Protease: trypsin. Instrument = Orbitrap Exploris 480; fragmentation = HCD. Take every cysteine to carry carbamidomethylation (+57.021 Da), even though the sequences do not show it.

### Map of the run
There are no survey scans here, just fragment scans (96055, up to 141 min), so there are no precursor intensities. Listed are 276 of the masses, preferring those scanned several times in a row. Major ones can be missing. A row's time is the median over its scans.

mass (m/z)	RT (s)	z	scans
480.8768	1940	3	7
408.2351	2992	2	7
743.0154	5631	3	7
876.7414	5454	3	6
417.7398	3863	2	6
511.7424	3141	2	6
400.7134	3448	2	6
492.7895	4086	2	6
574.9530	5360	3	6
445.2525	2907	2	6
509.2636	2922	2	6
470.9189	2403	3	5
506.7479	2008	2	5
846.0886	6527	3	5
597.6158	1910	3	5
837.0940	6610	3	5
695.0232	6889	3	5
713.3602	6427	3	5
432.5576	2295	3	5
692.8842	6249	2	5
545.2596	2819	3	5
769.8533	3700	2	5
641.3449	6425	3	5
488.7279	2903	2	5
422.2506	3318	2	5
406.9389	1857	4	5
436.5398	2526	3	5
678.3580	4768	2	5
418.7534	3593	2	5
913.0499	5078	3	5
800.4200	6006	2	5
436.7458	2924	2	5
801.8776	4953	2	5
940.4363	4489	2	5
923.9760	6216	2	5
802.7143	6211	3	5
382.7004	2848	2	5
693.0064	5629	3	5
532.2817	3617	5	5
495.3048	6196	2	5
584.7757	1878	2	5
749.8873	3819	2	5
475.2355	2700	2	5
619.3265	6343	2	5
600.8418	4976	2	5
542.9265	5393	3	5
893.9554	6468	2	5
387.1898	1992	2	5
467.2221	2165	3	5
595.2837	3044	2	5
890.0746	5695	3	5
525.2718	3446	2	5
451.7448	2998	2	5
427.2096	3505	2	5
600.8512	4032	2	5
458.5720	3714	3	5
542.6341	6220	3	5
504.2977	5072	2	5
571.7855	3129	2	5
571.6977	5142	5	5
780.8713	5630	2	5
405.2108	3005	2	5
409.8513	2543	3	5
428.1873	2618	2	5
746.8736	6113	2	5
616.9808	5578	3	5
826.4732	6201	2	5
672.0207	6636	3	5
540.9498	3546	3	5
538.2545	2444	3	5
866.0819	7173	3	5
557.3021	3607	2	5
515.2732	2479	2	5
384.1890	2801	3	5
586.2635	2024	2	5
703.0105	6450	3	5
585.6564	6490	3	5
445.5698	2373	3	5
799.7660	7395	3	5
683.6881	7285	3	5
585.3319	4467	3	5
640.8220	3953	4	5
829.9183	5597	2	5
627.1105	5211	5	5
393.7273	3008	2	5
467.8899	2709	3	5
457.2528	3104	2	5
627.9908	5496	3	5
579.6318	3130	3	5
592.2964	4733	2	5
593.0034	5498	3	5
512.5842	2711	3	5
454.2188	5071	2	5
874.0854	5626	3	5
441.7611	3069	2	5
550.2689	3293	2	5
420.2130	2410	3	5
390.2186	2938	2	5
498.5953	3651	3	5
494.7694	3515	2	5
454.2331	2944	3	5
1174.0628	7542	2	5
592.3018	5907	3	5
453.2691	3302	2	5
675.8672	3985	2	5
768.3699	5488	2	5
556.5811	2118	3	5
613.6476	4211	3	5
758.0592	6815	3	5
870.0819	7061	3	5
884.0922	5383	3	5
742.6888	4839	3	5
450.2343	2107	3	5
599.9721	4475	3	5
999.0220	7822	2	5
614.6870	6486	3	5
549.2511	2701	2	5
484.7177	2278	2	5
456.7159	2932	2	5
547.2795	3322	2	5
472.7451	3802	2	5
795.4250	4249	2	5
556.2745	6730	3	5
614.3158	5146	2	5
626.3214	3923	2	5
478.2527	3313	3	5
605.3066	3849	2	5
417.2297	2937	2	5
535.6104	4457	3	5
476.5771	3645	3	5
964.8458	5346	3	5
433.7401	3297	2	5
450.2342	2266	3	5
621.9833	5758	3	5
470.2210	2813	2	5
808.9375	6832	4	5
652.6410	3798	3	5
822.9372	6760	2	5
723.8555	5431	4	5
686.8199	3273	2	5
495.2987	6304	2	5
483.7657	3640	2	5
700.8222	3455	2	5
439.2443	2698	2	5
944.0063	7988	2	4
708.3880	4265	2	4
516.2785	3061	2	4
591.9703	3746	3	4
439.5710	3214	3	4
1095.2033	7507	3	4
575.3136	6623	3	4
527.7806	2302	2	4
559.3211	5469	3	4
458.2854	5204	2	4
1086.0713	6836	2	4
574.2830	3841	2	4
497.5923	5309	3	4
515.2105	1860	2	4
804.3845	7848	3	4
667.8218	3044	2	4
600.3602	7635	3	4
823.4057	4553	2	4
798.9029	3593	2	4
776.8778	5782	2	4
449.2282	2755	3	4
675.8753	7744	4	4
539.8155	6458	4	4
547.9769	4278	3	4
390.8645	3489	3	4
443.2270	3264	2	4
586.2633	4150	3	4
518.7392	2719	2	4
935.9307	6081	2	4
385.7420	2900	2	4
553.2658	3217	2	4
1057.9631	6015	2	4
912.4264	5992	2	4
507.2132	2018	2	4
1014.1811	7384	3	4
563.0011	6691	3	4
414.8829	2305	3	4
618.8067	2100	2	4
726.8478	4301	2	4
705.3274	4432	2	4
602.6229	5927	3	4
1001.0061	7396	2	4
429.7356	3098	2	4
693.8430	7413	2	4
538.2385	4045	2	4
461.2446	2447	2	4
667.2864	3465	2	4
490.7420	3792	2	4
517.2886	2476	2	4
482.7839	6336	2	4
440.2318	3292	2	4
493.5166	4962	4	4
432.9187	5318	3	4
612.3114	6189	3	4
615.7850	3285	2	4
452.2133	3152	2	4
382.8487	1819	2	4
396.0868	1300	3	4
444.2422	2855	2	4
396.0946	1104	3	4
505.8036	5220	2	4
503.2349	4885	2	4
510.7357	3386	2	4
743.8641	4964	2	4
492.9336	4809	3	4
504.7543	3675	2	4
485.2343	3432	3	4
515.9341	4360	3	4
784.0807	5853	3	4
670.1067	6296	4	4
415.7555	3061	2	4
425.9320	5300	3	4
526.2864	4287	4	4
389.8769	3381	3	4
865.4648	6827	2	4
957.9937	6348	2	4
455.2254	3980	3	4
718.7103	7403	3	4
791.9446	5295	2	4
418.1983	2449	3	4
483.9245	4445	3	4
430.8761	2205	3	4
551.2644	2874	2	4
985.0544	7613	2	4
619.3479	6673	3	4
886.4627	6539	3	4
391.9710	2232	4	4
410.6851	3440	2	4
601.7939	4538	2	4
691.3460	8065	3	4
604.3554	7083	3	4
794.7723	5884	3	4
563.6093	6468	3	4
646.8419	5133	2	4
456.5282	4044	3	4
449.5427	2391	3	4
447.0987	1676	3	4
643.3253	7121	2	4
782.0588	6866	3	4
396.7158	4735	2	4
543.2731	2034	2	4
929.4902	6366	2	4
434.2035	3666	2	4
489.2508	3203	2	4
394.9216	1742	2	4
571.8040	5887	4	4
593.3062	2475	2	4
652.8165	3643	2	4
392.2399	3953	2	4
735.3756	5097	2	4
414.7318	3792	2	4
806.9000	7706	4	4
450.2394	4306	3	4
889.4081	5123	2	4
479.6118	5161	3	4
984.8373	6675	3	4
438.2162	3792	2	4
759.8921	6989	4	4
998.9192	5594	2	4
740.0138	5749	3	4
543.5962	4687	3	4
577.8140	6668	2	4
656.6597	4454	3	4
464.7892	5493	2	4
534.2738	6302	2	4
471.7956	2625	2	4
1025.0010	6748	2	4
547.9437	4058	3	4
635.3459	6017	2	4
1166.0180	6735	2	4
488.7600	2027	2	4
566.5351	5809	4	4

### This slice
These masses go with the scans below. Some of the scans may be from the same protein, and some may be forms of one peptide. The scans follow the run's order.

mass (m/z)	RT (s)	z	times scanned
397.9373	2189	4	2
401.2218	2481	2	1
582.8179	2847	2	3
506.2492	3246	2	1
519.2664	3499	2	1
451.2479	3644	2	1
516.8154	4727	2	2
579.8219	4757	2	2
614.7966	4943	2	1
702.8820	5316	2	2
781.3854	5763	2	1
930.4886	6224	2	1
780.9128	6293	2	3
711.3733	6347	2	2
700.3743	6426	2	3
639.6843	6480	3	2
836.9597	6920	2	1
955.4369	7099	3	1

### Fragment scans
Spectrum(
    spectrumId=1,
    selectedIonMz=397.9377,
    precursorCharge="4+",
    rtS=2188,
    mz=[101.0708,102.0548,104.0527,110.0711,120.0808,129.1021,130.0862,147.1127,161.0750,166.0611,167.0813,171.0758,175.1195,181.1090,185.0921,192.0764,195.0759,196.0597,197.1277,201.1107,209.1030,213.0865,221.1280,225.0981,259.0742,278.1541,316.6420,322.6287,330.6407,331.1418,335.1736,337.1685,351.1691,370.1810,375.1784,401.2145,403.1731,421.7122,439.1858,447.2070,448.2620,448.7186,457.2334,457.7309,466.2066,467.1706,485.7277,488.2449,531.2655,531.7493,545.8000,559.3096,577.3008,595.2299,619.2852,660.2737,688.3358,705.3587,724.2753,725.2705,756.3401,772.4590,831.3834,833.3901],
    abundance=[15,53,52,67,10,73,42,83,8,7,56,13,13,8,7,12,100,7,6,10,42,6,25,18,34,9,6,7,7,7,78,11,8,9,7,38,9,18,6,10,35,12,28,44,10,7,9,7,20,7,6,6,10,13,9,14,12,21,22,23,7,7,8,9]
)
Assignments: 175.1195 -> y1 +R, 401.2145 -> y3 +PE, 201.1107 -> y3 2+, 488.2449 -> y4 +S, 619.2852 -> y5 +M, 756.3401 -> y6 +H, 447.2070 -> y7 2+ +H, 225.0981 -> b2 +SH, 833.3901 -> b8, 485.7277 -> b9 2+ +H, 102.0548 -> Imm-E, 104.0527 -> Imm-M, 110.0711 -> Imm-H
Possible sequences:
- SHVDGSLHHMSPER (very high)
Source protein: Queuine tRNA-ribosyltransferase (tgt, Q1MGM2, Rhizobium johnstonii)
Likely also present: EM[Oxidation]AHQELGMK, 3+, precursor 397.18. Ions: 147.1127 -> y1, 278.1541 -> y2, 335.1736 -> y3, 448.2620 -> y4, 577.3008 -> y5, 705.3587 -> y6

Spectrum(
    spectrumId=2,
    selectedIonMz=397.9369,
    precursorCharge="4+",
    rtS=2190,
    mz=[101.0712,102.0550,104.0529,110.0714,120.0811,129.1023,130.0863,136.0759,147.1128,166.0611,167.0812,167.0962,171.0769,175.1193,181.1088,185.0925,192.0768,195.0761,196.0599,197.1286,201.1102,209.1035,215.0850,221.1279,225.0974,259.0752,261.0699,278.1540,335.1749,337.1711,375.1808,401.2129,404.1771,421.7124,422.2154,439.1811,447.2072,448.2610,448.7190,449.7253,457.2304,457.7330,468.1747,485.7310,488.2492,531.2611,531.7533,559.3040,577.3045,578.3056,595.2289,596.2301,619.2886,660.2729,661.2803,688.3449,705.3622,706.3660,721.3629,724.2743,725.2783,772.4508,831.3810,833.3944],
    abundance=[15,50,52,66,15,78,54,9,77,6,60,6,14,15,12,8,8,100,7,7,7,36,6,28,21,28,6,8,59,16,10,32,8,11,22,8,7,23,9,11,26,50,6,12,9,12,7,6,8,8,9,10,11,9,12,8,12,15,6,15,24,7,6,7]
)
Same precursor as scan 1 and at about the same time. Recurring here: that scan's b8, b9 2+, y1, y3, y3 2+, y4, y5 and y7 2+.
Assignments: 175.1193 -> y1 +R, 401.2129 -> y3 +PE, 201.1102 -> y3 2+, 488.2492 -> y4 +S, 619.2886 -> y5 +M, 447.2072 -> y7 2+ +HH, 225.0974 -> b2 +SH, 833.3944 -> b8, 485.7310 -> b9 2+ +H, 102.0550 -> Imm-E, 104.0529 -> Imm-M, 110.0714 -> Imm-H
Possible sequences:
- SHVDGSLHHMSPER (very high)
Source protein: Queuine tRNA-ribosyltransferase (tgt, Q1MGM2, Rhizobium johnstonii)
Likely also present: EM[Oxidation]AHQELGMK, 3+, precursor 397.18. Ions: 147.1128 -> y1, 278.1540 -> y2, 335.1749 -> y3, 448.2610 -> y4, 577.3045 -> y5, 705.3622 -> y6

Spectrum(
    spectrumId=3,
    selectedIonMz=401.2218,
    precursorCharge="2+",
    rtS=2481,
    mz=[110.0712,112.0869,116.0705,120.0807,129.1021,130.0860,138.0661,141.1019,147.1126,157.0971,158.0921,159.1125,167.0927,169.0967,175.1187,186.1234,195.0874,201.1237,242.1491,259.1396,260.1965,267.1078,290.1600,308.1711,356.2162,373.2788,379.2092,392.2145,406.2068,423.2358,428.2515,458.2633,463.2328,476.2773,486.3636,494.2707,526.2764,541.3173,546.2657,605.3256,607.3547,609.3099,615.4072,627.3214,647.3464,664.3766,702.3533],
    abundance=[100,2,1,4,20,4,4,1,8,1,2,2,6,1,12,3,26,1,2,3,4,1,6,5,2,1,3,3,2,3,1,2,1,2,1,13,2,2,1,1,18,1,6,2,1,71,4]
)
Assignments: 175.1187 -> y1 +R, 423.2358 -> y3 +FT, 494.2707 -> y4 +A, 607.3547 -> y5 +L, 664.3766 -> y6 +G, 195.0874 -> b2 +HG, 308.1711 -> b3 +L, 379.2092 -> b4 +A, 526.2764 -> b5 +F, 627.3214 -> b6 +T, 158.0921 -> y1-NH3, 259.1396 -> y2-NH3, 406.2068 -> y3-NH3, 647.3464 -> y6-NH3, 290.1600 -> b3-H2O, 609.3099 -> b6-H2O, 167.0927 -> a2, 392.2145 -> parent-H2O 2+, 242.1491 -> internal GLA, 110.0712 -> Imm-H, 112.0869 -> Imm-R-NH3, 120.0807 -> Imm-F
Possible sequences:
- HGLAFTR (very high)
Source protein: Queuine tRNA-ribosyltransferase (tgt, Q1MGM2, Rhizobium johnstonii)

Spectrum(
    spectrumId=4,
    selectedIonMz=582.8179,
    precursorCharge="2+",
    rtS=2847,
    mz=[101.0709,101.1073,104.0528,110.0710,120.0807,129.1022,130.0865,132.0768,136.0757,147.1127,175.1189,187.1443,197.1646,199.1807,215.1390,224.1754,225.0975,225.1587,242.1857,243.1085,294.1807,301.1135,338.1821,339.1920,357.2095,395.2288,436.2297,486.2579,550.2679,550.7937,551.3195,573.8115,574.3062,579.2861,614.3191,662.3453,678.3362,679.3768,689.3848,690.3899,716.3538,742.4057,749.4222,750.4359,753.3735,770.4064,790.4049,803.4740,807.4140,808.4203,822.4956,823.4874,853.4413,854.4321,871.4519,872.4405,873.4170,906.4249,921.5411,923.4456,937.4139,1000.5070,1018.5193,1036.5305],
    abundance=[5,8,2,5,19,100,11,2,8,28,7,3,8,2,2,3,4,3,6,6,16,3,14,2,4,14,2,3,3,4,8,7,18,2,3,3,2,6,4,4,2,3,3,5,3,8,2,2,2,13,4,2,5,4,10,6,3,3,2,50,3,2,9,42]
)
Assignments: 147.1127 -> y1 +K, 294.1807 -> y2 +F, 395.2288 -> y3 +T, 551.3195 -> y5 +GV, 679.3768 -> y6 +Q, 808.4203 -> y7 +E, 923.4456 -> y8 +D, 1036.5305 -> y9 +L, 242.1857 -> b2 +KL, 357.2095 -> b3 +D, 486.2579 -> b4 +E, 614.3191 -> b5 +Q, 770.4064 -> b7 +GV, 871.4519 -> b8 +T, 436.2297 -> b8 2+, 1018.5193 -> b9 +F, 129.1022 -> y1-H2O, 130.0865 -> y1-NH3, 662.3453 -> y6-NH3, 790.4049 -> y7-H2O, 906.4249 -> y8-NH3, 224.1754 -> b2-H2O, 225.1587 -> b2-NH3, 753.3735 -> b7-NH3, 853.4413 -> b8-H2O, 854.4321 -> b8-NH3, 1000.5070 -> b9-H2O, 101.1073 -> a1, 742.4057 -> a7, 573.8115 -> parent-H2O 2+, 574.3062 -> parent-NH3 2+, 101.0709 -> Imm-Q, 120.0807 -> Imm-F
Possible sequences:
- KLDEQGVTFK (very high)
Source protein: Queuine tRNA-ribosyltransferase (tgt, Q1MGM2, Rhizobium johnstonii)

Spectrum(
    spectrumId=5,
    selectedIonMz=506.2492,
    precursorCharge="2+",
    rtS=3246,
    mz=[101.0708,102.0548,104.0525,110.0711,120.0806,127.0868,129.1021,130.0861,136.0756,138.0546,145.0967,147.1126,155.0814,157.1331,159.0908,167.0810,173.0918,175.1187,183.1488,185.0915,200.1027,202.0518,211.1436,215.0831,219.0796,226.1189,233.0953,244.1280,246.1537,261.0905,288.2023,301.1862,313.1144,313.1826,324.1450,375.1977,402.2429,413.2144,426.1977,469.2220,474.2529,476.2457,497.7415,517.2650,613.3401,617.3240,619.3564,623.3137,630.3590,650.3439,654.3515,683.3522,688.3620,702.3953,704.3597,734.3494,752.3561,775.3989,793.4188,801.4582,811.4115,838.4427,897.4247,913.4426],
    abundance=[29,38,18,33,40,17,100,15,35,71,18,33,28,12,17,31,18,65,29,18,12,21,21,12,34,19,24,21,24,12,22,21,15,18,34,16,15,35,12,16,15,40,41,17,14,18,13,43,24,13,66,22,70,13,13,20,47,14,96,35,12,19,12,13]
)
Assignments: 175.1187 -> y1 +R, 402.2429 -> y3 +QV, 517.2650 -> y4 +D, 630.3590 -> y5 +L, 793.4188 -> y6 +Y, 219.0796 -> b2 +AM[Oxidation], 613.3401 -> y5-NH3, 775.3989 -> y6-H2O, 155.0814 -> b2-CH4SO, 474.2529 -> parent-CH4SO 2+, 497.7415 -> parent-NH3 2+, 101.0708 -> Imm-Q, 104.0525 -> Imm-M, 136.0756 -> Imm-Y
Possible sequences:
- AM[Oxidation]YLDQVR (moderate)
Source protein: Queuine tRNA-ribosyltransferase (tgt, Q1MGM2, Rhizobium johnstonii), if the peptide is right
Likely also present: EMEFTEAR, 2+, precursor 506.72. Ions: 246.1537 -> y2, 261.0905 -> b2, 375.1977 -> y3, 476.2457 -> y4, 623.3137 -> y5, 752.3561 -> y6

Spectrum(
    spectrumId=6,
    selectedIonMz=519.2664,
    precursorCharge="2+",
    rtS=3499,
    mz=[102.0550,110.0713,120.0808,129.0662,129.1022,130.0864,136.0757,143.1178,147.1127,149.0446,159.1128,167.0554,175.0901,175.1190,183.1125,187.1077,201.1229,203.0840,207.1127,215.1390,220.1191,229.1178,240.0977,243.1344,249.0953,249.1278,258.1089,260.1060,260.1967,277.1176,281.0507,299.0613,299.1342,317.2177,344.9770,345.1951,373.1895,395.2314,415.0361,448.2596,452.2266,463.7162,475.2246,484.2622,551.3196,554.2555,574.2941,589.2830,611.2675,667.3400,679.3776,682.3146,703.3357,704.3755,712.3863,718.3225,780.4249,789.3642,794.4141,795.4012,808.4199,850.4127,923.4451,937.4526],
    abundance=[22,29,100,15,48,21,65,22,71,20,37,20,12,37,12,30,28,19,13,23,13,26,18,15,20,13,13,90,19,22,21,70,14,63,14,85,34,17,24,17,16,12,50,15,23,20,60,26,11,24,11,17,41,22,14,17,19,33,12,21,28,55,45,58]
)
Assignments: 147.1127 -> y1 +K, 395.2314 -> y3 +TF, 551.3196 -> y5 +GV, 679.3776 -> y6 +Q, 808.4199 -> y7 +E, 923.4451 -> y8 +D, 229.1178 -> b2 +LD, 129.1022 -> y1-H2O, 130.0864 -> y1-NH3, 201.1229 -> a2, 102.0550 -> Imm-E, 120.0808 -> Imm-F
Possible sequences:
- LDEQGVTFK with an M+1 precursor (high)
Source protein: Queuine tRNA-ribosyltransferase (tgt, Q1MGM2, Rhizobium johnstonii)

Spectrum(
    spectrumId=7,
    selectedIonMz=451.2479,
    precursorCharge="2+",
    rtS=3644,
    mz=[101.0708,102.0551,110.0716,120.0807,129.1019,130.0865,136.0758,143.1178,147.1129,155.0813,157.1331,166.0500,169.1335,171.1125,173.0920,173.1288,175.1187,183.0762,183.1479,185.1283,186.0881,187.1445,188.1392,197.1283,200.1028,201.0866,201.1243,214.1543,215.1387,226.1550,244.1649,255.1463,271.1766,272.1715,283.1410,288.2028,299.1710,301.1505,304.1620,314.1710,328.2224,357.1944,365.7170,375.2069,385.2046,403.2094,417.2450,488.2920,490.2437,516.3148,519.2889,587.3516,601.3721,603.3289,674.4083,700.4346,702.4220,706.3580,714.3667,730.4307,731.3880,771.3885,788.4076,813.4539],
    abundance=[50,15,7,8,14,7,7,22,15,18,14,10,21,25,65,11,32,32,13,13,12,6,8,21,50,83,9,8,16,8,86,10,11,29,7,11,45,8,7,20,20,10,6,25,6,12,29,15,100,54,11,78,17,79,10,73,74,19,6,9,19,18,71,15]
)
Assignments: 175.1187 -> y1 +R, 272.1715 -> y2 +P, 403.2094 -> y3 +M, 490.2437 -> y4 +S, 603.3289 -> y5 +I, 731.3880 -> y6 +Q, 788.4076 -> y7 +G, 171.1125 -> b2 +LG, 299.1710 -> b3 +Q, 255.1463 -> y2-NH3, 714.3667 -> y6-NH3, 357.1944 -> y6-H2O 2+, 771.3885 -> y7-NH3, 143.1178 -> a2, 271.1766 -> a3, 101.0708 -> Imm-Q
Possible sequences:
- LGQISMPR (very high)
Source protein: Queuine tRNA-ribosyltransferase (tgt, Q1MGM2, Rhizobium johnstonii)
Likely also present: AELAVIER, 2+, precursor 450.76. Ions: 201.0866 -> b2, 304.1620 -> y2, 314.1710 -> b3, 385.2046 -> b4, 417.2450 -> y3, 516.3148 -> y4, 587.3516 -> y5, 700.4346 -> y6

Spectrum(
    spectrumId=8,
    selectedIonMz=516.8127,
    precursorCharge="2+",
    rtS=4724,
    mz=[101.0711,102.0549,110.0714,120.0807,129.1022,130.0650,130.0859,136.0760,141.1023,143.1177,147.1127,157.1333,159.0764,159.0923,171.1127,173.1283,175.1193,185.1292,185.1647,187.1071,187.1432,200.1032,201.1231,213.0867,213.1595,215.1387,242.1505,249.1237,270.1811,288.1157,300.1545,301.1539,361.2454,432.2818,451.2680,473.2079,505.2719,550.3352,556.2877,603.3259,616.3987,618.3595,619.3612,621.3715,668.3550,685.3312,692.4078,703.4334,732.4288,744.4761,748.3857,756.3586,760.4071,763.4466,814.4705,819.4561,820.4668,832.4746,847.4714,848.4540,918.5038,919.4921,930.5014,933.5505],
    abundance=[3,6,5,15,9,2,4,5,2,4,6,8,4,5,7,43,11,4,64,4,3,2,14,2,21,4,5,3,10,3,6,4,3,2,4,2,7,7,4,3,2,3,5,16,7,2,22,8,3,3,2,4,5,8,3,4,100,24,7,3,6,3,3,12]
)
Assignments: 175.1193 -> y1 +R, 451.2680 -> y3 +YL, 550.3352 -> y4 +V, 621.3715 -> y5 +A, 692.4078 -> y6 +A, 763.4466 -> y7 +A, 820.4668 -> y8 +G, 933.5505 -> y9 +L, 213.1595 -> b2 +VL, 270.1811 -> b3 +G, 185.1647 -> a2, 143.1177 -> internal LG-CO, 171.1127 -> internal LG, 200.1032 -> internal GAA, 242.1505 -> internal LGA, 136.0760 -> Imm-Y
Possible sequences:
- VLGAAAVYLR (very high)
Source protein: Endoribonuclease YbeY (ybeY, Q1MMB8, Rhizobium johnstonii)

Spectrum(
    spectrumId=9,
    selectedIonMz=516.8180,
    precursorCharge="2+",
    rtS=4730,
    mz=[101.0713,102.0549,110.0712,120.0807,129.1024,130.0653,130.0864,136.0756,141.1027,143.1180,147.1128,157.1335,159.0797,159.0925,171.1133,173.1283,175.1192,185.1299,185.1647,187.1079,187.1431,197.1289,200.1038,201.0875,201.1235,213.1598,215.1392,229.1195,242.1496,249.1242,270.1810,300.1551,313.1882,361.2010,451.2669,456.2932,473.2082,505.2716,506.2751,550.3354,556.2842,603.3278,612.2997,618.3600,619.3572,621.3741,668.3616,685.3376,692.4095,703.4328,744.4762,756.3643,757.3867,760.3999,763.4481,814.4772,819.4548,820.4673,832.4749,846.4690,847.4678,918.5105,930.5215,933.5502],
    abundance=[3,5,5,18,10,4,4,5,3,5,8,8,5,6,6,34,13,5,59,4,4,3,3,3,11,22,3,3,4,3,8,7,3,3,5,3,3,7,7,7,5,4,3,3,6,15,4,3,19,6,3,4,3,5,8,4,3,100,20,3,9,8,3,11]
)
Same precursor as scan 8 and at about the same time. Shared peaks include scan 8's y1, y3, y4, y5, y6, y7, y8 and y9.
Assignments: 175.1192 -> y1 +R, 451.2669 -> y3 +YL, 550.3354 -> y4 +V, 621.3741 -> y5 +A, 692.4095 -> y6 +A, 763.4481 -> y7 +A, 820.4673 -> y8 +G, 933.5502 -> y9 +L, 213.1598 -> b2 +VL, 270.1810 -> b3 +G, 185.1647 -> a2, 143.1180 -> internal LG-CO, 171.1133 -> internal LG, 200.1038 -> internal GAA, 242.1496 -> internal LGA, 313.1882 -> internal LGAA, 136.0756 -> Imm-Y
Possible sequences:
- VLGAAAVYLR (high)
Source protein: Endoribonuclease YbeY (ybeY, Q1MMB8, Rhizobium johnstonii)
Likely also present: IADLLGVSSR, 2+, precursor 515.80. Ions: 185.1299 -> b2, 300.1551 -> b3, 505.2716 -> y5, 618.3600 -> y6, 846.4690 -> y8

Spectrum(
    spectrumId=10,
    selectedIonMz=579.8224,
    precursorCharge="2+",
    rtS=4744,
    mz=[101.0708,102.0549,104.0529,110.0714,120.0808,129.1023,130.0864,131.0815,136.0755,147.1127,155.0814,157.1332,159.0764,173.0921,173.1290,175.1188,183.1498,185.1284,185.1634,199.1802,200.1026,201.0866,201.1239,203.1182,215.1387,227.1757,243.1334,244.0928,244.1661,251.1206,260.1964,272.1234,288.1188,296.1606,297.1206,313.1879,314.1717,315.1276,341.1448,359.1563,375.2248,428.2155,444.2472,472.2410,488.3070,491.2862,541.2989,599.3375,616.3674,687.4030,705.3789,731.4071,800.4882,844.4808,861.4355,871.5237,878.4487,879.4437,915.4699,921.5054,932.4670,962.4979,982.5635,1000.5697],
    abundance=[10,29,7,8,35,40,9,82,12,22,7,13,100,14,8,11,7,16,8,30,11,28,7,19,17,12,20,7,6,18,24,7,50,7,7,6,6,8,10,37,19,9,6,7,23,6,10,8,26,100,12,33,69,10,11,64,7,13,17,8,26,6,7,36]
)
Assignments: 147.1127 -> y1 +K, 260.1964 -> y2 +L, 375.2248 -> y3 +D, 488.3070 -> y4 +L, 616.3674 -> y5 +Q, 687.4030 -> y6 +A, 800.4882 -> y7 +L, 871.5237 -> y8 +A, 1000.5697 -> y9 +E, 159.0764 -> b2 +SA, 288.1188 -> b3 +E, 359.1563 -> b4 +A, 472.2410 -> b5 +L, 129.1023 -> y1-H2O, 130.0864 -> y1-NH3, 599.3375 -> y5-NH3, 982.5635 -> y9-H2O, 341.1448 -> b4-H2O, 131.0815 -> a2, 444.2472 -> a5, 157.1332 -> internal AL-CO, 173.0921 -> internal AE-CO, 185.1284 -> internal AL, 200.1026 -> internal AQ, 201.0866 -> internal AE, 272.1234 -> internal AEA, 296.1606 -> internal EAL-H2O, 313.1879 -> internal LAQ, 314.1717 -> internal EAL, 428.2155 -> internal AQLD, 101.0708 -> Imm-Q, 102.0549 -> Imm-E
Possible sequences:
- SAEALAQLDLK (very high)
Source protein: Queuine tRNA-ribosyltransferase (tgt, Q1MGM2, Rhizobium johnstonii)

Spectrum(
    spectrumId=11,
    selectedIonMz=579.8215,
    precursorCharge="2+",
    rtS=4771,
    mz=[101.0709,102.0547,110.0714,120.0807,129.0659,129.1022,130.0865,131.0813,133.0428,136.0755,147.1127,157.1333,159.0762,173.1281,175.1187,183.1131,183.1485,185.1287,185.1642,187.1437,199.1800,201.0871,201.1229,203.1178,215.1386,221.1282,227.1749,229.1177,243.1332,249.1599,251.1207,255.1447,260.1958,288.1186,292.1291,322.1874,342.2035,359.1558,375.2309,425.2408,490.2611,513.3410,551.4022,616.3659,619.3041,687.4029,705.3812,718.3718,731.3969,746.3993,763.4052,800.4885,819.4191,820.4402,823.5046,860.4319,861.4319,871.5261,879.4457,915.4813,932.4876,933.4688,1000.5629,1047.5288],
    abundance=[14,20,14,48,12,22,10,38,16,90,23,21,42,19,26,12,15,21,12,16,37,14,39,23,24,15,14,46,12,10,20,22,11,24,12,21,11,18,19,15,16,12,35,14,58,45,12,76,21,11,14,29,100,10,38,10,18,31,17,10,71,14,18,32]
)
Same precursor as scan 10 and at about the same time. Shared peaks include scan 10's b4, y1, y2, y5, y6, y7, y8 and y9.
Assignments: 147.1127 -> y1 +K, 260.1958 -> y2 +L, 616.3659 -> y5 +QLD, 687.4029 -> y6 +A, 800.4885 -> y7 +L, 871.5261 -> y8 +A, 1000.5629 -> y9 +E, 159.0762 -> b2 +SA, 288.1186 -> b3 +E, 359.1558 -> b4 +A, 129.1022 -> y1-H2O, 130.0865 -> y1-NH3, 131.0813 -> a2, 342.2035 -> internal LDL, 101.0709 -> Imm-Q, 102.0547 -> Imm-E
Possible sequences:
- SAEALAQLDLK (very high)
Source protein: Queuine tRNA-ribosyltransferase (tgt, Q1MGM2, Rhizobium johnstonii)

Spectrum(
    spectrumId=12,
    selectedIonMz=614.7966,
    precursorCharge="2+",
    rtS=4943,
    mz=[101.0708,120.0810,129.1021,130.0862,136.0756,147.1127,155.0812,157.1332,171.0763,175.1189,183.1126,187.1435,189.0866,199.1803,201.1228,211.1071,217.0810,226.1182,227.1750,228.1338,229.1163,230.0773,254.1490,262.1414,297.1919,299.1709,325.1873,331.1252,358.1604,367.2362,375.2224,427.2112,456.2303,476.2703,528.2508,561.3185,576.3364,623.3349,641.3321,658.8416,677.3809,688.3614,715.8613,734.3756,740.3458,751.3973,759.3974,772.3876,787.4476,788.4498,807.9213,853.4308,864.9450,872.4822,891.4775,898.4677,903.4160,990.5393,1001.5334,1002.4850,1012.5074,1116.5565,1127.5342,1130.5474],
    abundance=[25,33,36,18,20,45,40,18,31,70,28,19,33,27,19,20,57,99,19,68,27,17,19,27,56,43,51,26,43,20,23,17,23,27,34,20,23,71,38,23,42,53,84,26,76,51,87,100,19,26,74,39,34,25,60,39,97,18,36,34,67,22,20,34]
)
Assignments: 147.1127 -> y1 +K, 262.1414 -> y2 +D, 375.2224 -> y3 +L, 476.2703 -> y4 +T, 623.3349 -> y5 +F, 751.3973 -> y6 +Q, 898.4677 -> y7 +F, 1012.5074 -> y8 +N, 1127.5342 -> y9 +D, 217.0810 -> b2 +TD, 331.1252 -> b3 +N, 129.1021 -> y1-H2O, 130.0862 -> y1-NH3, 734.3756 -> y6-NH3, 189.0866 -> a2, 101.0708 -> Imm-Q, 120.0810 -> Imm-F
Possible sequences:
- TDNFQFTLDK (very high)
Source protein: Queuine tRNA-ribosyltransferase (tgt, Q1MGM2, Rhizobium johnstonii)
Likely also present: IDEIAGEVLDR, 2+, precursor 615.32. Ions: 175.1189 -> y1, 229.1163 -> b2, 358.1604 -> b3, 688.3614 -> y6, 759.3974 -> y7, 872.4822 -> y8, 1116.5565 -> y10

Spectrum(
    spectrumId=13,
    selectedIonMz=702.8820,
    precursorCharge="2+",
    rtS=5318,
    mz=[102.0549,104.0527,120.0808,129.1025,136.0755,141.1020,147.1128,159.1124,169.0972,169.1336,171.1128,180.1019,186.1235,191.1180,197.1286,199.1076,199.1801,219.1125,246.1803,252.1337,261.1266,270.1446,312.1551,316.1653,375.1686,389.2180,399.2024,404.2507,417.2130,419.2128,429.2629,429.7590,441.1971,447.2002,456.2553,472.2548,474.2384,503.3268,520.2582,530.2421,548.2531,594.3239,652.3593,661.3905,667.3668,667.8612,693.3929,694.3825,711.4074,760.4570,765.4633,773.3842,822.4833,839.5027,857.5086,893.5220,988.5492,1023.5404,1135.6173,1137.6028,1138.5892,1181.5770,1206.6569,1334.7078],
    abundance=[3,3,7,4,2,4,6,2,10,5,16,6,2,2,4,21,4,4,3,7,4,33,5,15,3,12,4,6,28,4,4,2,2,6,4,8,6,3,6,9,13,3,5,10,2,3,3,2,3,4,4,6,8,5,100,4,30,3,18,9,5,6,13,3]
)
Assignments: 147.1128 -> y1 +K, 246.1803 -> y2 +V, 404.2507 -> y4 +GT, 661.3905 -> y7 +GTV, 760.4570 -> y8 +V, 857.5086 -> y9 +P, 429.2629 -> y9 2+, 988.5492 -> y10 +M, 1135.6173 -> y11 +F, 1206.6569 -> y12 +A, 652.3593 -> y13 2+ +P, 199.1076 -> b2 +TP, 270.1446 -> b3 +A, 417.2130 -> b4 +F, 548.2531 -> b5 +M, 129.1025 -> y1-H2O, 839.5027 -> y9-H2O, 252.1337 -> b3-H2O, 399.2024 -> b4-H2O, 530.2421 -> b5-H2O, 171.1128 -> a2, 389.2180 -> a4, 520.2582 -> a5, 141.1020 -> internal PA-CO, 169.0972 -> internal PA, 169.1336 -> internal PV-CO, 191.1180 -> internal AF-CO, 197.1286 -> internal PV, 219.1125 -> internal AF, 316.1653 -> internal PAF, 104.0527 -> Imm-M, 120.0808 -> Imm-F
Possible sequences:
- TPAFMPVGTVGTVK (very high)
Source protein: Queuine tRNA-ribosyltransferase (tgt, Q1MGM2, Rhizobium johnstonii)
Likely also present: IM[Oxidation]NVIGEPVDEAGPLVTAHK, 3+, precursor 702.70. Ions: 261.1266 -> b2, 375.1686 -> b3, 456.2553 -> y4, 474.2384 -> b4, 765.4633 -> y7, 773.3842 -> b7, 822.4833 -> y8, 893.5220 -> y9

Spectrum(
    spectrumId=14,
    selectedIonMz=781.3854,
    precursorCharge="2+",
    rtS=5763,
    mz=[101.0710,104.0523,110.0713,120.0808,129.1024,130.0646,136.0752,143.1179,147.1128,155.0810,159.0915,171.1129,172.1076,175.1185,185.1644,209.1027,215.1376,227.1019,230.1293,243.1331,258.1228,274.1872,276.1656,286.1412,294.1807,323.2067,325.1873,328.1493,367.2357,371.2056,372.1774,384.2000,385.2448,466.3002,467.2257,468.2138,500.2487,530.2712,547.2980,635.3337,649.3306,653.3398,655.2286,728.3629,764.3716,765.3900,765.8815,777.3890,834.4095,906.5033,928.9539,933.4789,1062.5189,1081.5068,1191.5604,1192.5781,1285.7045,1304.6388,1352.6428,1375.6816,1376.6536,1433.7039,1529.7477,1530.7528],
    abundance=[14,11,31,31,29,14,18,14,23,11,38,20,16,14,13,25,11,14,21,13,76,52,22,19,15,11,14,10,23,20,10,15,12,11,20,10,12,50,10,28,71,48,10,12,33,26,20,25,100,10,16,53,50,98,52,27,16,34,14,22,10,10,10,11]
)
Assignments: 175.1185 -> y1 +R, 274.1872 -> y2 +V, 649.3306 -> y5 +PYD, 777.3890 -> y6 +Q, 834.4095 -> y7 +G, 933.4789 -> y8 +V, 1062.5189 -> y9 +E, 1191.5604 -> y10 +E, 1304.6388 -> y11 +L, 1375.6816 -> y12 +A, 258.1228 -> b2 +WA, 371.2056 -> b3 +L, 500.2487 -> b4 +E, 728.3629 -> b6 +EV, 230.1293 -> a2, 215.1376 -> internal LE-CO, 243.1331 -> internal LE, 286.1412 -> internal EVG, 372.1774 -> internal LEE, 101.0710 -> Imm-Q, 136.0752 -> Imm-Y, 159.0915 -> Imm-W
Possible sequences:
- WALEEVGQPYDVR (very high)
Source protein: Glutathione S-transferase I (RL1444, Q1MJC1, Rhizobium johnstonii)

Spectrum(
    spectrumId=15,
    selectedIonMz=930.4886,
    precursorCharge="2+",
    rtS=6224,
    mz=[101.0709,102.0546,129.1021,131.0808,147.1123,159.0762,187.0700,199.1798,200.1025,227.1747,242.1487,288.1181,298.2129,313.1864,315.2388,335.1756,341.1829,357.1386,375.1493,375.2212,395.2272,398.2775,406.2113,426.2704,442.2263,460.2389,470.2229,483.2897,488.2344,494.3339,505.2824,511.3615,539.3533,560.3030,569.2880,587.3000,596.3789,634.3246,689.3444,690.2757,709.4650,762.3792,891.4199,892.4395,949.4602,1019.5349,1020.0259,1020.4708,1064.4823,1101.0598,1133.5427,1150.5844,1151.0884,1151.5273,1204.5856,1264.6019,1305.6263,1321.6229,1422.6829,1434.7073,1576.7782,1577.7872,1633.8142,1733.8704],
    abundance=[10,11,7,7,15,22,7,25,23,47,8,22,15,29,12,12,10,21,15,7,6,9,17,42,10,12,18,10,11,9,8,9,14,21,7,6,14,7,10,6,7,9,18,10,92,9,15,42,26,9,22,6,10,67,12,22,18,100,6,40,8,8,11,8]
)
Assignments: 147.1123 -> y1 +K, 375.2212 -> y3 +DL, 560.3030 -> y5 +GQ, 689.3444 -> y6 +E, 949.4602 -> y8 +PY, 1064.4823 -> y9 +D, 1151.5273 -> y10 +S, 1264.6019 -> y11 +L, 1321.6229 -> y12 +G, 1434.7073 -> y13 +L, 1633.8142 -> y15 +AQ, 227.1747 -> b2 +IL, 298.2129 -> b3 +A, 426.2704 -> b4 +Q, 539.3533 -> b5 +L, 596.3789 -> b6 +G, 709.4650 -> b7 +L, 129.1021 -> y1-H2O, 199.1798 -> a2, 398.2775 -> a4, 511.3615 -> a5, 187.0700 -> internal EG, 200.1025 -> internal AQ, 242.1487 -> internal QL, 313.1864 -> internal LAQ, 690.2757 -> internal PYEGQD, 101.0709 -> Imm-Q, 102.0546 -> Imm-E
Possible sequences:
- ILAQLGLSDPYEGQDLK (very high)
Source protein: Endoribonuclease YbeY (ybeY, Q1MMB8, Rhizobium johnstonii)
Likely also present: TGESIVYPAHGVGTITAIEEQEVAGMK, 3+, precursor 929.80. Ions: 159.0762 -> b2, 288.1181 -> b3, 335.1756 -> y3, 375.1493 -> b4, 406.2113 -> y4, 488.2344 -> b5, 505.2824 -> y5, 587.3000 -> b6, 634.3246 -> y6, 762.3792 -> y7, 891.4199 -> y8, 1020.4708 -> y9, 1133.5427 -> y10, 1204.5856 -> y11, 1305.6263 -> y12, 1576.7782 -> y15

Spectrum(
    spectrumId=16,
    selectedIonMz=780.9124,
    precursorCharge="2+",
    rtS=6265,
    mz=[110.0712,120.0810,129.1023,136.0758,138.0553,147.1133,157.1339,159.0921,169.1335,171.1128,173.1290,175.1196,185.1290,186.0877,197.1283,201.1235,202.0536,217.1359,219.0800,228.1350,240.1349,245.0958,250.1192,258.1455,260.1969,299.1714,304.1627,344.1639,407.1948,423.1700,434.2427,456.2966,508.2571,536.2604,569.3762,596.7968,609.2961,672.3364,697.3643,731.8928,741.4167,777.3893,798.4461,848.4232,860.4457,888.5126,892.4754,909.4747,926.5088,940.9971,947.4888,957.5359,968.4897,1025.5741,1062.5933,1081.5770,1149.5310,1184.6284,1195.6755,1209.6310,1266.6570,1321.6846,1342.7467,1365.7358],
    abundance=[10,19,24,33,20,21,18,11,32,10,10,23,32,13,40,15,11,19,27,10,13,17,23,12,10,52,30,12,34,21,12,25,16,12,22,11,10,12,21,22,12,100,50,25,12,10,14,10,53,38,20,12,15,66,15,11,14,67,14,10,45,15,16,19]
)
Assignments: 175.1196 -> y1 +R, 456.2966 -> y4 +PAL, 569.3762 -> y5 +I, 741.4167 -> y7 +GD, 798.4461 -> y8 +G, 926.5088 -> y9 +Q, 1025.5741 -> y10 +V, 1195.6755 -> y12 +GI, 1342.7467 -> y13 +F, 219.0800 -> b2 +AM[Oxidation], 423.1700 -> b4 +FG, 536.2604 -> b5 +I, 909.4747 -> y9-NH3, 1209.6310 -> b13-CH4SO, 508.2571 -> a5, 120.0810 -> Imm-F
Possible sequences:
- AM[Oxidation]FGIVQGGDIPALR (very high)
Source protein: Queuine tRNA-ribosyltransferase (tgt, Q1MGM2, Rhizobium johnstonii)
Likely also present: EKWDLPTDYPM[Oxidation]VAPAYAEAR, 3+, precursor 780.36. Ions: 258.1455 -> b2, 609.2961 -> y5, 672.3364 -> b5, 777.3893 -> y7, 848.4232 -> y8, 947.4888 -> y9

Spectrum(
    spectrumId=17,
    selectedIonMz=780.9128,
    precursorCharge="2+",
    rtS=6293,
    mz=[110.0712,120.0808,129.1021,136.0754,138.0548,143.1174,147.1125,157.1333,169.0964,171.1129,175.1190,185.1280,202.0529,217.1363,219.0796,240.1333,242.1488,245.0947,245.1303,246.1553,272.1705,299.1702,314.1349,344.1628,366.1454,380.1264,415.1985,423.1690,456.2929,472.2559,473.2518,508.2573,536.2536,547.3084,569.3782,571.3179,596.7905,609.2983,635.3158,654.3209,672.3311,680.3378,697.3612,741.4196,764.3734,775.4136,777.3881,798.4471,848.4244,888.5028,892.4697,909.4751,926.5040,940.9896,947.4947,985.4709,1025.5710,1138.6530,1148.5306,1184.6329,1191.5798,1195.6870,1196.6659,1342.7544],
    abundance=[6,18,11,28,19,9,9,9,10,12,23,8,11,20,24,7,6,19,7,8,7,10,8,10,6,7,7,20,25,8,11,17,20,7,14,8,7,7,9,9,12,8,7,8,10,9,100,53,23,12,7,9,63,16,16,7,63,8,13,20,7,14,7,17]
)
The same precursor as scan 16 and at about the same time. Recurring here: scan 16's y4, y5, y7, y8, y9, y10, y12 and y13.
Assignments: 175.1190 -> y1 +R, 456.2929 -> y4 +PAL, 569.3782 -> y5 +I, 741.4196 -> y7 +GD, 798.4471 -> y8 +G, 926.5040 -> y9 +Q, 1025.5710 -> y10 +V, 1138.6530 -> y11 +I, 1195.6870 -> y12 +G, 1342.7544 -> y13 +F, 219.0796 -> b2 +AM[Oxidation], 366.1454 -> b3 +F, 423.1690 -> b4 +G, 536.2536 -> b5 +I, 635.3158 -> b6 +V, 909.4751 -> y9-NH3, 472.2559 -> b5-CH4SO, 508.2573 -> a5, 120.0808 -> Imm-F
Possible sequences:
- AM[Oxidation]FGIVQGGDIPALR (very high)
Source protein: Queuine tRNA-ribosyltransferase (tgt, Q1MGM2, Rhizobium johnstonii)
Likely also present: EKWDLPTDYPM[Oxidation]VAPAYAEAR, 3+, precursor 780.37. Ions: 246.1553 -> y2, 609.2983 -> y5, 672.3311 -> b5, 680.3378 -> y6, 777.3881 -> y7, 848.4244 -> y8, 947.4947 -> y9, 1148.5306 -> b9, 1191.5798 -> y11

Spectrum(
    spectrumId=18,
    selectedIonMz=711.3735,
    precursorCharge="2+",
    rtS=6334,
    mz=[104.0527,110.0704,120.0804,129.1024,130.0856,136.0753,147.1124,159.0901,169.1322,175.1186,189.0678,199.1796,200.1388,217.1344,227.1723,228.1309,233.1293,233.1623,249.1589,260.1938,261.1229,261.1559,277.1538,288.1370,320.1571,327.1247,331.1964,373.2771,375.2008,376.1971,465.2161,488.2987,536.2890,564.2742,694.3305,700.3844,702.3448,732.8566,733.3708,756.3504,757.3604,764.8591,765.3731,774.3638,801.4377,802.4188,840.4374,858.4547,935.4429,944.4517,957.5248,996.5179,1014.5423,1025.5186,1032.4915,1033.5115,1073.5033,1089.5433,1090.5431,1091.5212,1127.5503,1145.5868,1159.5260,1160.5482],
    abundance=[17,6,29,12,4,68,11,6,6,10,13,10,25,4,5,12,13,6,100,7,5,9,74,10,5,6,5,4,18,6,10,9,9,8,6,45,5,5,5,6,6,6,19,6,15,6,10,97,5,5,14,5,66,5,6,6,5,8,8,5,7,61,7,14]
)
Assignments: 147.1124 -> y1 +K, 260.1938 -> y2 +L, 373.2771 -> y3 +I, 488.2987 -> y4 +D, 700.3844 -> y6 +PD, 801.4377 -> y7 +T, 858.4547 -> y8 +G, 957.5248 -> y9 +V, 1014.5423 -> y10 +G, 1145.5868 -> y11 +M, 277.1538 -> b2 +YL, 465.2161 -> b4 +MG, 564.2742 -> b5 +V, 129.1024 -> y1-H2O, 130.0856 -> y1-NH3, 840.4374 -> y8-H2O, 996.5179 -> y10-H2O, 249.1589 -> a2, 536.2890 -> a5, 189.0678 -> internal MG, 288.1370 -> internal MGV, 104.0527 -> Imm-M, 136.0753 -> Imm-Y
Possible sequences:
- YLMGVGTPDDILK (very high)
Source protein: Queuine tRNA-ribosyltransferase (tgt, Q1MGM2, Rhizobium johnstonii)

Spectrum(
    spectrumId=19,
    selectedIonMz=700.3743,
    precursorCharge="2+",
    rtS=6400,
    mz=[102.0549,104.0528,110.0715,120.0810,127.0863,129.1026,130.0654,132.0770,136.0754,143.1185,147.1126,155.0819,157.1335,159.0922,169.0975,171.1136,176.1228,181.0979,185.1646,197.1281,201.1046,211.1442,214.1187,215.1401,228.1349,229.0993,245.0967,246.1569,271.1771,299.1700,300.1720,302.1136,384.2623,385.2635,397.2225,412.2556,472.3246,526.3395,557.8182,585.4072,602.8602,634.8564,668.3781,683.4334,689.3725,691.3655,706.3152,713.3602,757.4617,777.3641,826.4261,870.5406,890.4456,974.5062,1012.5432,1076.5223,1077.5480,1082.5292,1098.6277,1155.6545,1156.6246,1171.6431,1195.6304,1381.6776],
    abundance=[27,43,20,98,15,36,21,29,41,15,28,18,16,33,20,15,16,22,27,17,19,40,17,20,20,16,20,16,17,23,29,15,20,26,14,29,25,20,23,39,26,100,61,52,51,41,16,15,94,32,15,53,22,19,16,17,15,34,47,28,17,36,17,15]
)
Assignments: 246.1569 -> y2 +AR, 472.3246 -> y4 +II, 585.4072 -> y5 +I, 757.4617 -> y7 +GD, 870.5406 -> y8 +L, 557.8182 -> y10 2+ +PM[Oxidation], 1171.6431 -> y11 +G, 634.8564 -> y12 2+ +P, 229.0993 -> b2 +MP, 602.8602 -> y12-CH4SO 2+, 201.1046 -> a2, 668.3781 -> parent-CH4SO 2+, 691.3655 -> parent-H2O 2+, 104.0528 -> Imm-M
Possible sequences:
- MPGPM[Oxidation]LGDIIIAR (high)
Source protein: Endoribonuclease YbeY (ybeY, Q1MMB8, Rhizobium johnstonii)

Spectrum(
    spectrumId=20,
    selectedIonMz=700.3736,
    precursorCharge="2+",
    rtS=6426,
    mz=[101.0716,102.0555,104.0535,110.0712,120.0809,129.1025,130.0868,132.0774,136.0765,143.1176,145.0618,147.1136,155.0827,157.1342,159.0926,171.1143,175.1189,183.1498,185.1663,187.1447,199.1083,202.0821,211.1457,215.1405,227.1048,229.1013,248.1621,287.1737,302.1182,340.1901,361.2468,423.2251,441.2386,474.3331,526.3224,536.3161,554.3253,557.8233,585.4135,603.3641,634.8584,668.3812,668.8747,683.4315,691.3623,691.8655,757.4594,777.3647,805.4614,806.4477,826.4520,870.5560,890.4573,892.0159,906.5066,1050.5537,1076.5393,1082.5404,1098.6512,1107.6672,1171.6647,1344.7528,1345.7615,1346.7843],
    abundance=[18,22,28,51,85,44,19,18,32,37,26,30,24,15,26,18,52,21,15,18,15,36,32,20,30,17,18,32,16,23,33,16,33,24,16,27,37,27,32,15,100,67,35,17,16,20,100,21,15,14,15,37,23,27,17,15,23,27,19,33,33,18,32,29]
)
The same precursor as scan 19 and at about the same time. Recurring here: that scan's b2, y5, y7, y8, y10 2+, y11 and y12 2+.
Assignments: 175.1189 -> y1 +R, 585.4135 -> y5, 757.4594 -> y7 +GD, 870.5560 -> y8 +L, 557.8233 -> y10 2+ +PM[Oxidation], 1171.6647 -> y11 +G, 634.8584 -> y12 2+ +P, 229.1013 -> b2 +MP, 1107.6672 -> y11-CH4SO, 668.3812 -> parent-CH4SO 2+, 691.3623 -> parent-H2O 2+, 691.8655 -> parent-NH3 2+, 302.1182 -> internal GPM[Oxidation], 104.0535 -> Imm-M
Possible sequences:
- MPGPM[Oxidation]LGDIIIAR (very high)
Source protein: Endoribonuclease YbeY (ybeY, Q1MMB8, Rhizobium johnstonii)

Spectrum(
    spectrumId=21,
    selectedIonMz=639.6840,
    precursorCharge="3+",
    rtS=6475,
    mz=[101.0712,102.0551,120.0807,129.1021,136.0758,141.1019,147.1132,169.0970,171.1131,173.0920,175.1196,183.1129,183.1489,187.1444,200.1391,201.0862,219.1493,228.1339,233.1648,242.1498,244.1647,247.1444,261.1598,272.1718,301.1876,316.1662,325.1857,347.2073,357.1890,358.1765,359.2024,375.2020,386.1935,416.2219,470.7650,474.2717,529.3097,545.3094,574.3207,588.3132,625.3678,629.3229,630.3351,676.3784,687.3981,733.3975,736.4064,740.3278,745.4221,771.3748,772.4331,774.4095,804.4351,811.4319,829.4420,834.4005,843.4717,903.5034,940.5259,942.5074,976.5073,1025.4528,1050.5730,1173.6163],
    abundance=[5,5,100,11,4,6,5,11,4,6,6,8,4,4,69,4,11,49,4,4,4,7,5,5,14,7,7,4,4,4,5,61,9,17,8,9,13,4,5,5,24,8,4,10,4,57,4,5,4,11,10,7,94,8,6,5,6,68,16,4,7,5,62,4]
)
Assignments: 147.1132 -> y1 +K, 301.1876 -> y3 +PG, 625.3678 -> y6 +PVQ, 772.4331 -> y7 +F, 843.4717 -> y8 +A, 940.5259 -> y9 +P, 470.7650 -> y9 2+, 629.3229 -> b6, 829.4420 -> b8 +LS, 976.5073 -> b9 +F, 129.1021 -> y1-H2O, 811.4319 -> b8-H2O, 316.1662 -> internal FPA, 325.1857 -> internal PVQ, 101.0712 -> Imm-Q, 120.0807 -> Imm-F
Possible sequences:
- DKATNVLSFPAFPVQPGK with an M+1 precursor (very high)
Source protein: Endoribonuclease YbeY (ybeY, Q1MMB8, Rhizobium johnstonii)

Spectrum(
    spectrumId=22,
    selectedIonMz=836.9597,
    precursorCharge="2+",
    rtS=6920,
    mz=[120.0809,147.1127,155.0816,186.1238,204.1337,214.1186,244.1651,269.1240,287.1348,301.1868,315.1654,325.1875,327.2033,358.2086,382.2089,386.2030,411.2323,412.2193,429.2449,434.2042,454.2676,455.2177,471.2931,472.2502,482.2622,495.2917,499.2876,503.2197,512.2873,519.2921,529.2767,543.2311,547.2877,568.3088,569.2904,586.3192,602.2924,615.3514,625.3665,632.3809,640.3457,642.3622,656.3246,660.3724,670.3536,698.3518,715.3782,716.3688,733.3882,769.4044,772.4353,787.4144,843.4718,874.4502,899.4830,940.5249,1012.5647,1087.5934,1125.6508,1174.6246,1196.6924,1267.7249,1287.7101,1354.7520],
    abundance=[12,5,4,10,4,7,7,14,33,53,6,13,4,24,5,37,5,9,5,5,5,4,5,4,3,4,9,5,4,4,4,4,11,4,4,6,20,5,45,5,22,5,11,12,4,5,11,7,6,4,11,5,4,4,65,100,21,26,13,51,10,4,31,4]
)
Assignments: 147.1127 -> y1 +K, 204.1337 -> y2 +G, 301.1868 -> y3 +P, 429.2449 -> y4 +Q, 625.3665 -> y6 +PV, 772.4353 -> y7 +F, 843.4718 -> y8 +A, 940.5249 -> y9 +P, 1087.5934 -> y10 +F, 1174.6246 -> y11 +S, 1287.7101 -> y12 +L, 287.1348 -> b3 +ATN, 386.2030 -> b4 +V, 499.2876 -> b5 +L, 586.3192 -> b6 +S, 733.3882 -> b7 +F, 186.1238 -> y2-H2O, 411.2323 -> y4-H2O, 412.2193 -> y4-NH3, 155.0816 -> b2-H2O, 269.1240 -> b3-H2O, 482.2622 -> b5-NH3, 568.3088 -> b6-H2O, 569.2904 -> b6-NH3, 715.3782 -> b7-H2O, 358.2086 -> a4, 471.2931 -> a5, 214.1186 -> internal NV, 315.1654 -> internal TNV, 325.1875 -> internal PVQ, 327.2033 -> internal NVL, 382.2089 -> internal VQPG, 512.2873 -> internal PAFPV, 640.3457 -> internal PAFPVQ, 120.0809 -> Imm-F
Possible sequences:
- ATNVLSFPAFPVQPGK (very high)
Source protein: Endoribonuclease YbeY (ybeY, Q1MMB8, Rhizobium johnstonii)
Likely also present: LGFSAALLPSASAELPK, 2+, precursor 836.47. Ions: 244.1651 -> y2, 547.2877 -> b6, 660.3724 -> b7, 899.4830 -> y9, 1012.5647 -> y10, 1125.6508 -> y11, 1196.6924 -> y12, 1267.7249 -> y13, 1354.7520 -> y14

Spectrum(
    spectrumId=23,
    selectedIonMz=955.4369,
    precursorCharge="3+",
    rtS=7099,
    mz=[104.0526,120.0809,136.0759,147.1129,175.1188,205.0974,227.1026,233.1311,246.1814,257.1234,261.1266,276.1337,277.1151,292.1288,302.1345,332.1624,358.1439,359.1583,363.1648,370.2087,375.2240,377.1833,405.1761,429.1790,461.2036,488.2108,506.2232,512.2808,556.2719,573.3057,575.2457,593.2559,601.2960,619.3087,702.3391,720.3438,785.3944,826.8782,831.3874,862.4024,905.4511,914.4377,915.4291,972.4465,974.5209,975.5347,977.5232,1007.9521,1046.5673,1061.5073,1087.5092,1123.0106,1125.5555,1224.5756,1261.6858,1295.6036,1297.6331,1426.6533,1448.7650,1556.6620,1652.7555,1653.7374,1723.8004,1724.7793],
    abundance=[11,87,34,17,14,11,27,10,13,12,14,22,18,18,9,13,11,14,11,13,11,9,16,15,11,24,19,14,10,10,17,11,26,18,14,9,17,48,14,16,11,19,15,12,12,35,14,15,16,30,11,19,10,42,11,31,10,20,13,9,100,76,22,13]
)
Assignments: no ion series assigned
Possible sequences: unassigned
Part of the spectrum fits: AGFETLTEAGYAPEMAYFECLHEVK, 3+, precursor 955.10. Ions: 147.1129 -> y1, 246.1814 -> y2, 276.1337 -> b3, 375.2240 -> y3, 405.1761 -> b4, 506.2232 -> b5, 512.2808 -> y4, 619.3087 -> b6, 785.3944 -> y6, 914.4377 -> y7, 1061.5073 -> y8, 1224.5756 -> y9, 1295.6036 -> y10, 1426.6533 -> y11, 1652.7555 -> y13

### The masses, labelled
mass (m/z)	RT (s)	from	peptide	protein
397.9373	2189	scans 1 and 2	SHVDGSLHHMSPER	tgt
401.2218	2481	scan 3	HGLAFTR	tgt
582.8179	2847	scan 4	KLDEQGVTFK	tgt
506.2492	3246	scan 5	AM[Oxidation]YLDQVR (uncertain)	tgt, if the peptide is right
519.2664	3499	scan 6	LDEQGVTFK with an M+1 precursor	tgt
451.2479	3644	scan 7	LGQISMPR	tgt
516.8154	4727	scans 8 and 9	VLGAAAVYLR	ybeY
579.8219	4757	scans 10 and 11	SAEALAQLDLK	tgt
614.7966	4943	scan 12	TDNFQFTLDK	tgt
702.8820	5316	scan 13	TPAFMPVGTVGTVK	tgt
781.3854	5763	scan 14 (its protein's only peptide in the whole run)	WALEEVGQPYDVR	Glutathione S-transferase I (Q1MJC1) (rests on one peptide)
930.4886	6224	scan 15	ILAQLGLSDPYEGQDLK	ybeY
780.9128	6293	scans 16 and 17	AM[Oxidation]FGIVQGGDIPALR	tgt
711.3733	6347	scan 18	YLMGVGTPDDILK	tgt
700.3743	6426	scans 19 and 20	MPGPM[Oxidation]LGDIIIAR	ybeY
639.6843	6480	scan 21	DKATNVLSFPAFPVQPGK with an M+1 precursor	ybeY
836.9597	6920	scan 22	ATNVLSFPAFPVQPGK	ybeY
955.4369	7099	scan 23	no label	-

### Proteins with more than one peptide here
- Scans 1, 2, 3, 4, 6, 7, 10, 11, 12, 13, 16, 17 and 18: 10 peptides of Queuine tRNA-ribosyltransferase (tgt, Q1MGM2, Rhizobium johnstonii). These scans cover residues 2-11, 18-25, 30-43, 107-130, 184-198, 201-211, 245-257 and 277-283 of its 376 residues. Scan 5 may belong here too.
- Scans 8, 9, 15, 19, 20, 21 and 22: 5 peptides of Endoribonuclease YbeY (ybeY, Q1MMB8, Rhizobium johnstonii). These scans cover residues 28-37, 72-102 and 152-168 of its 171 residues.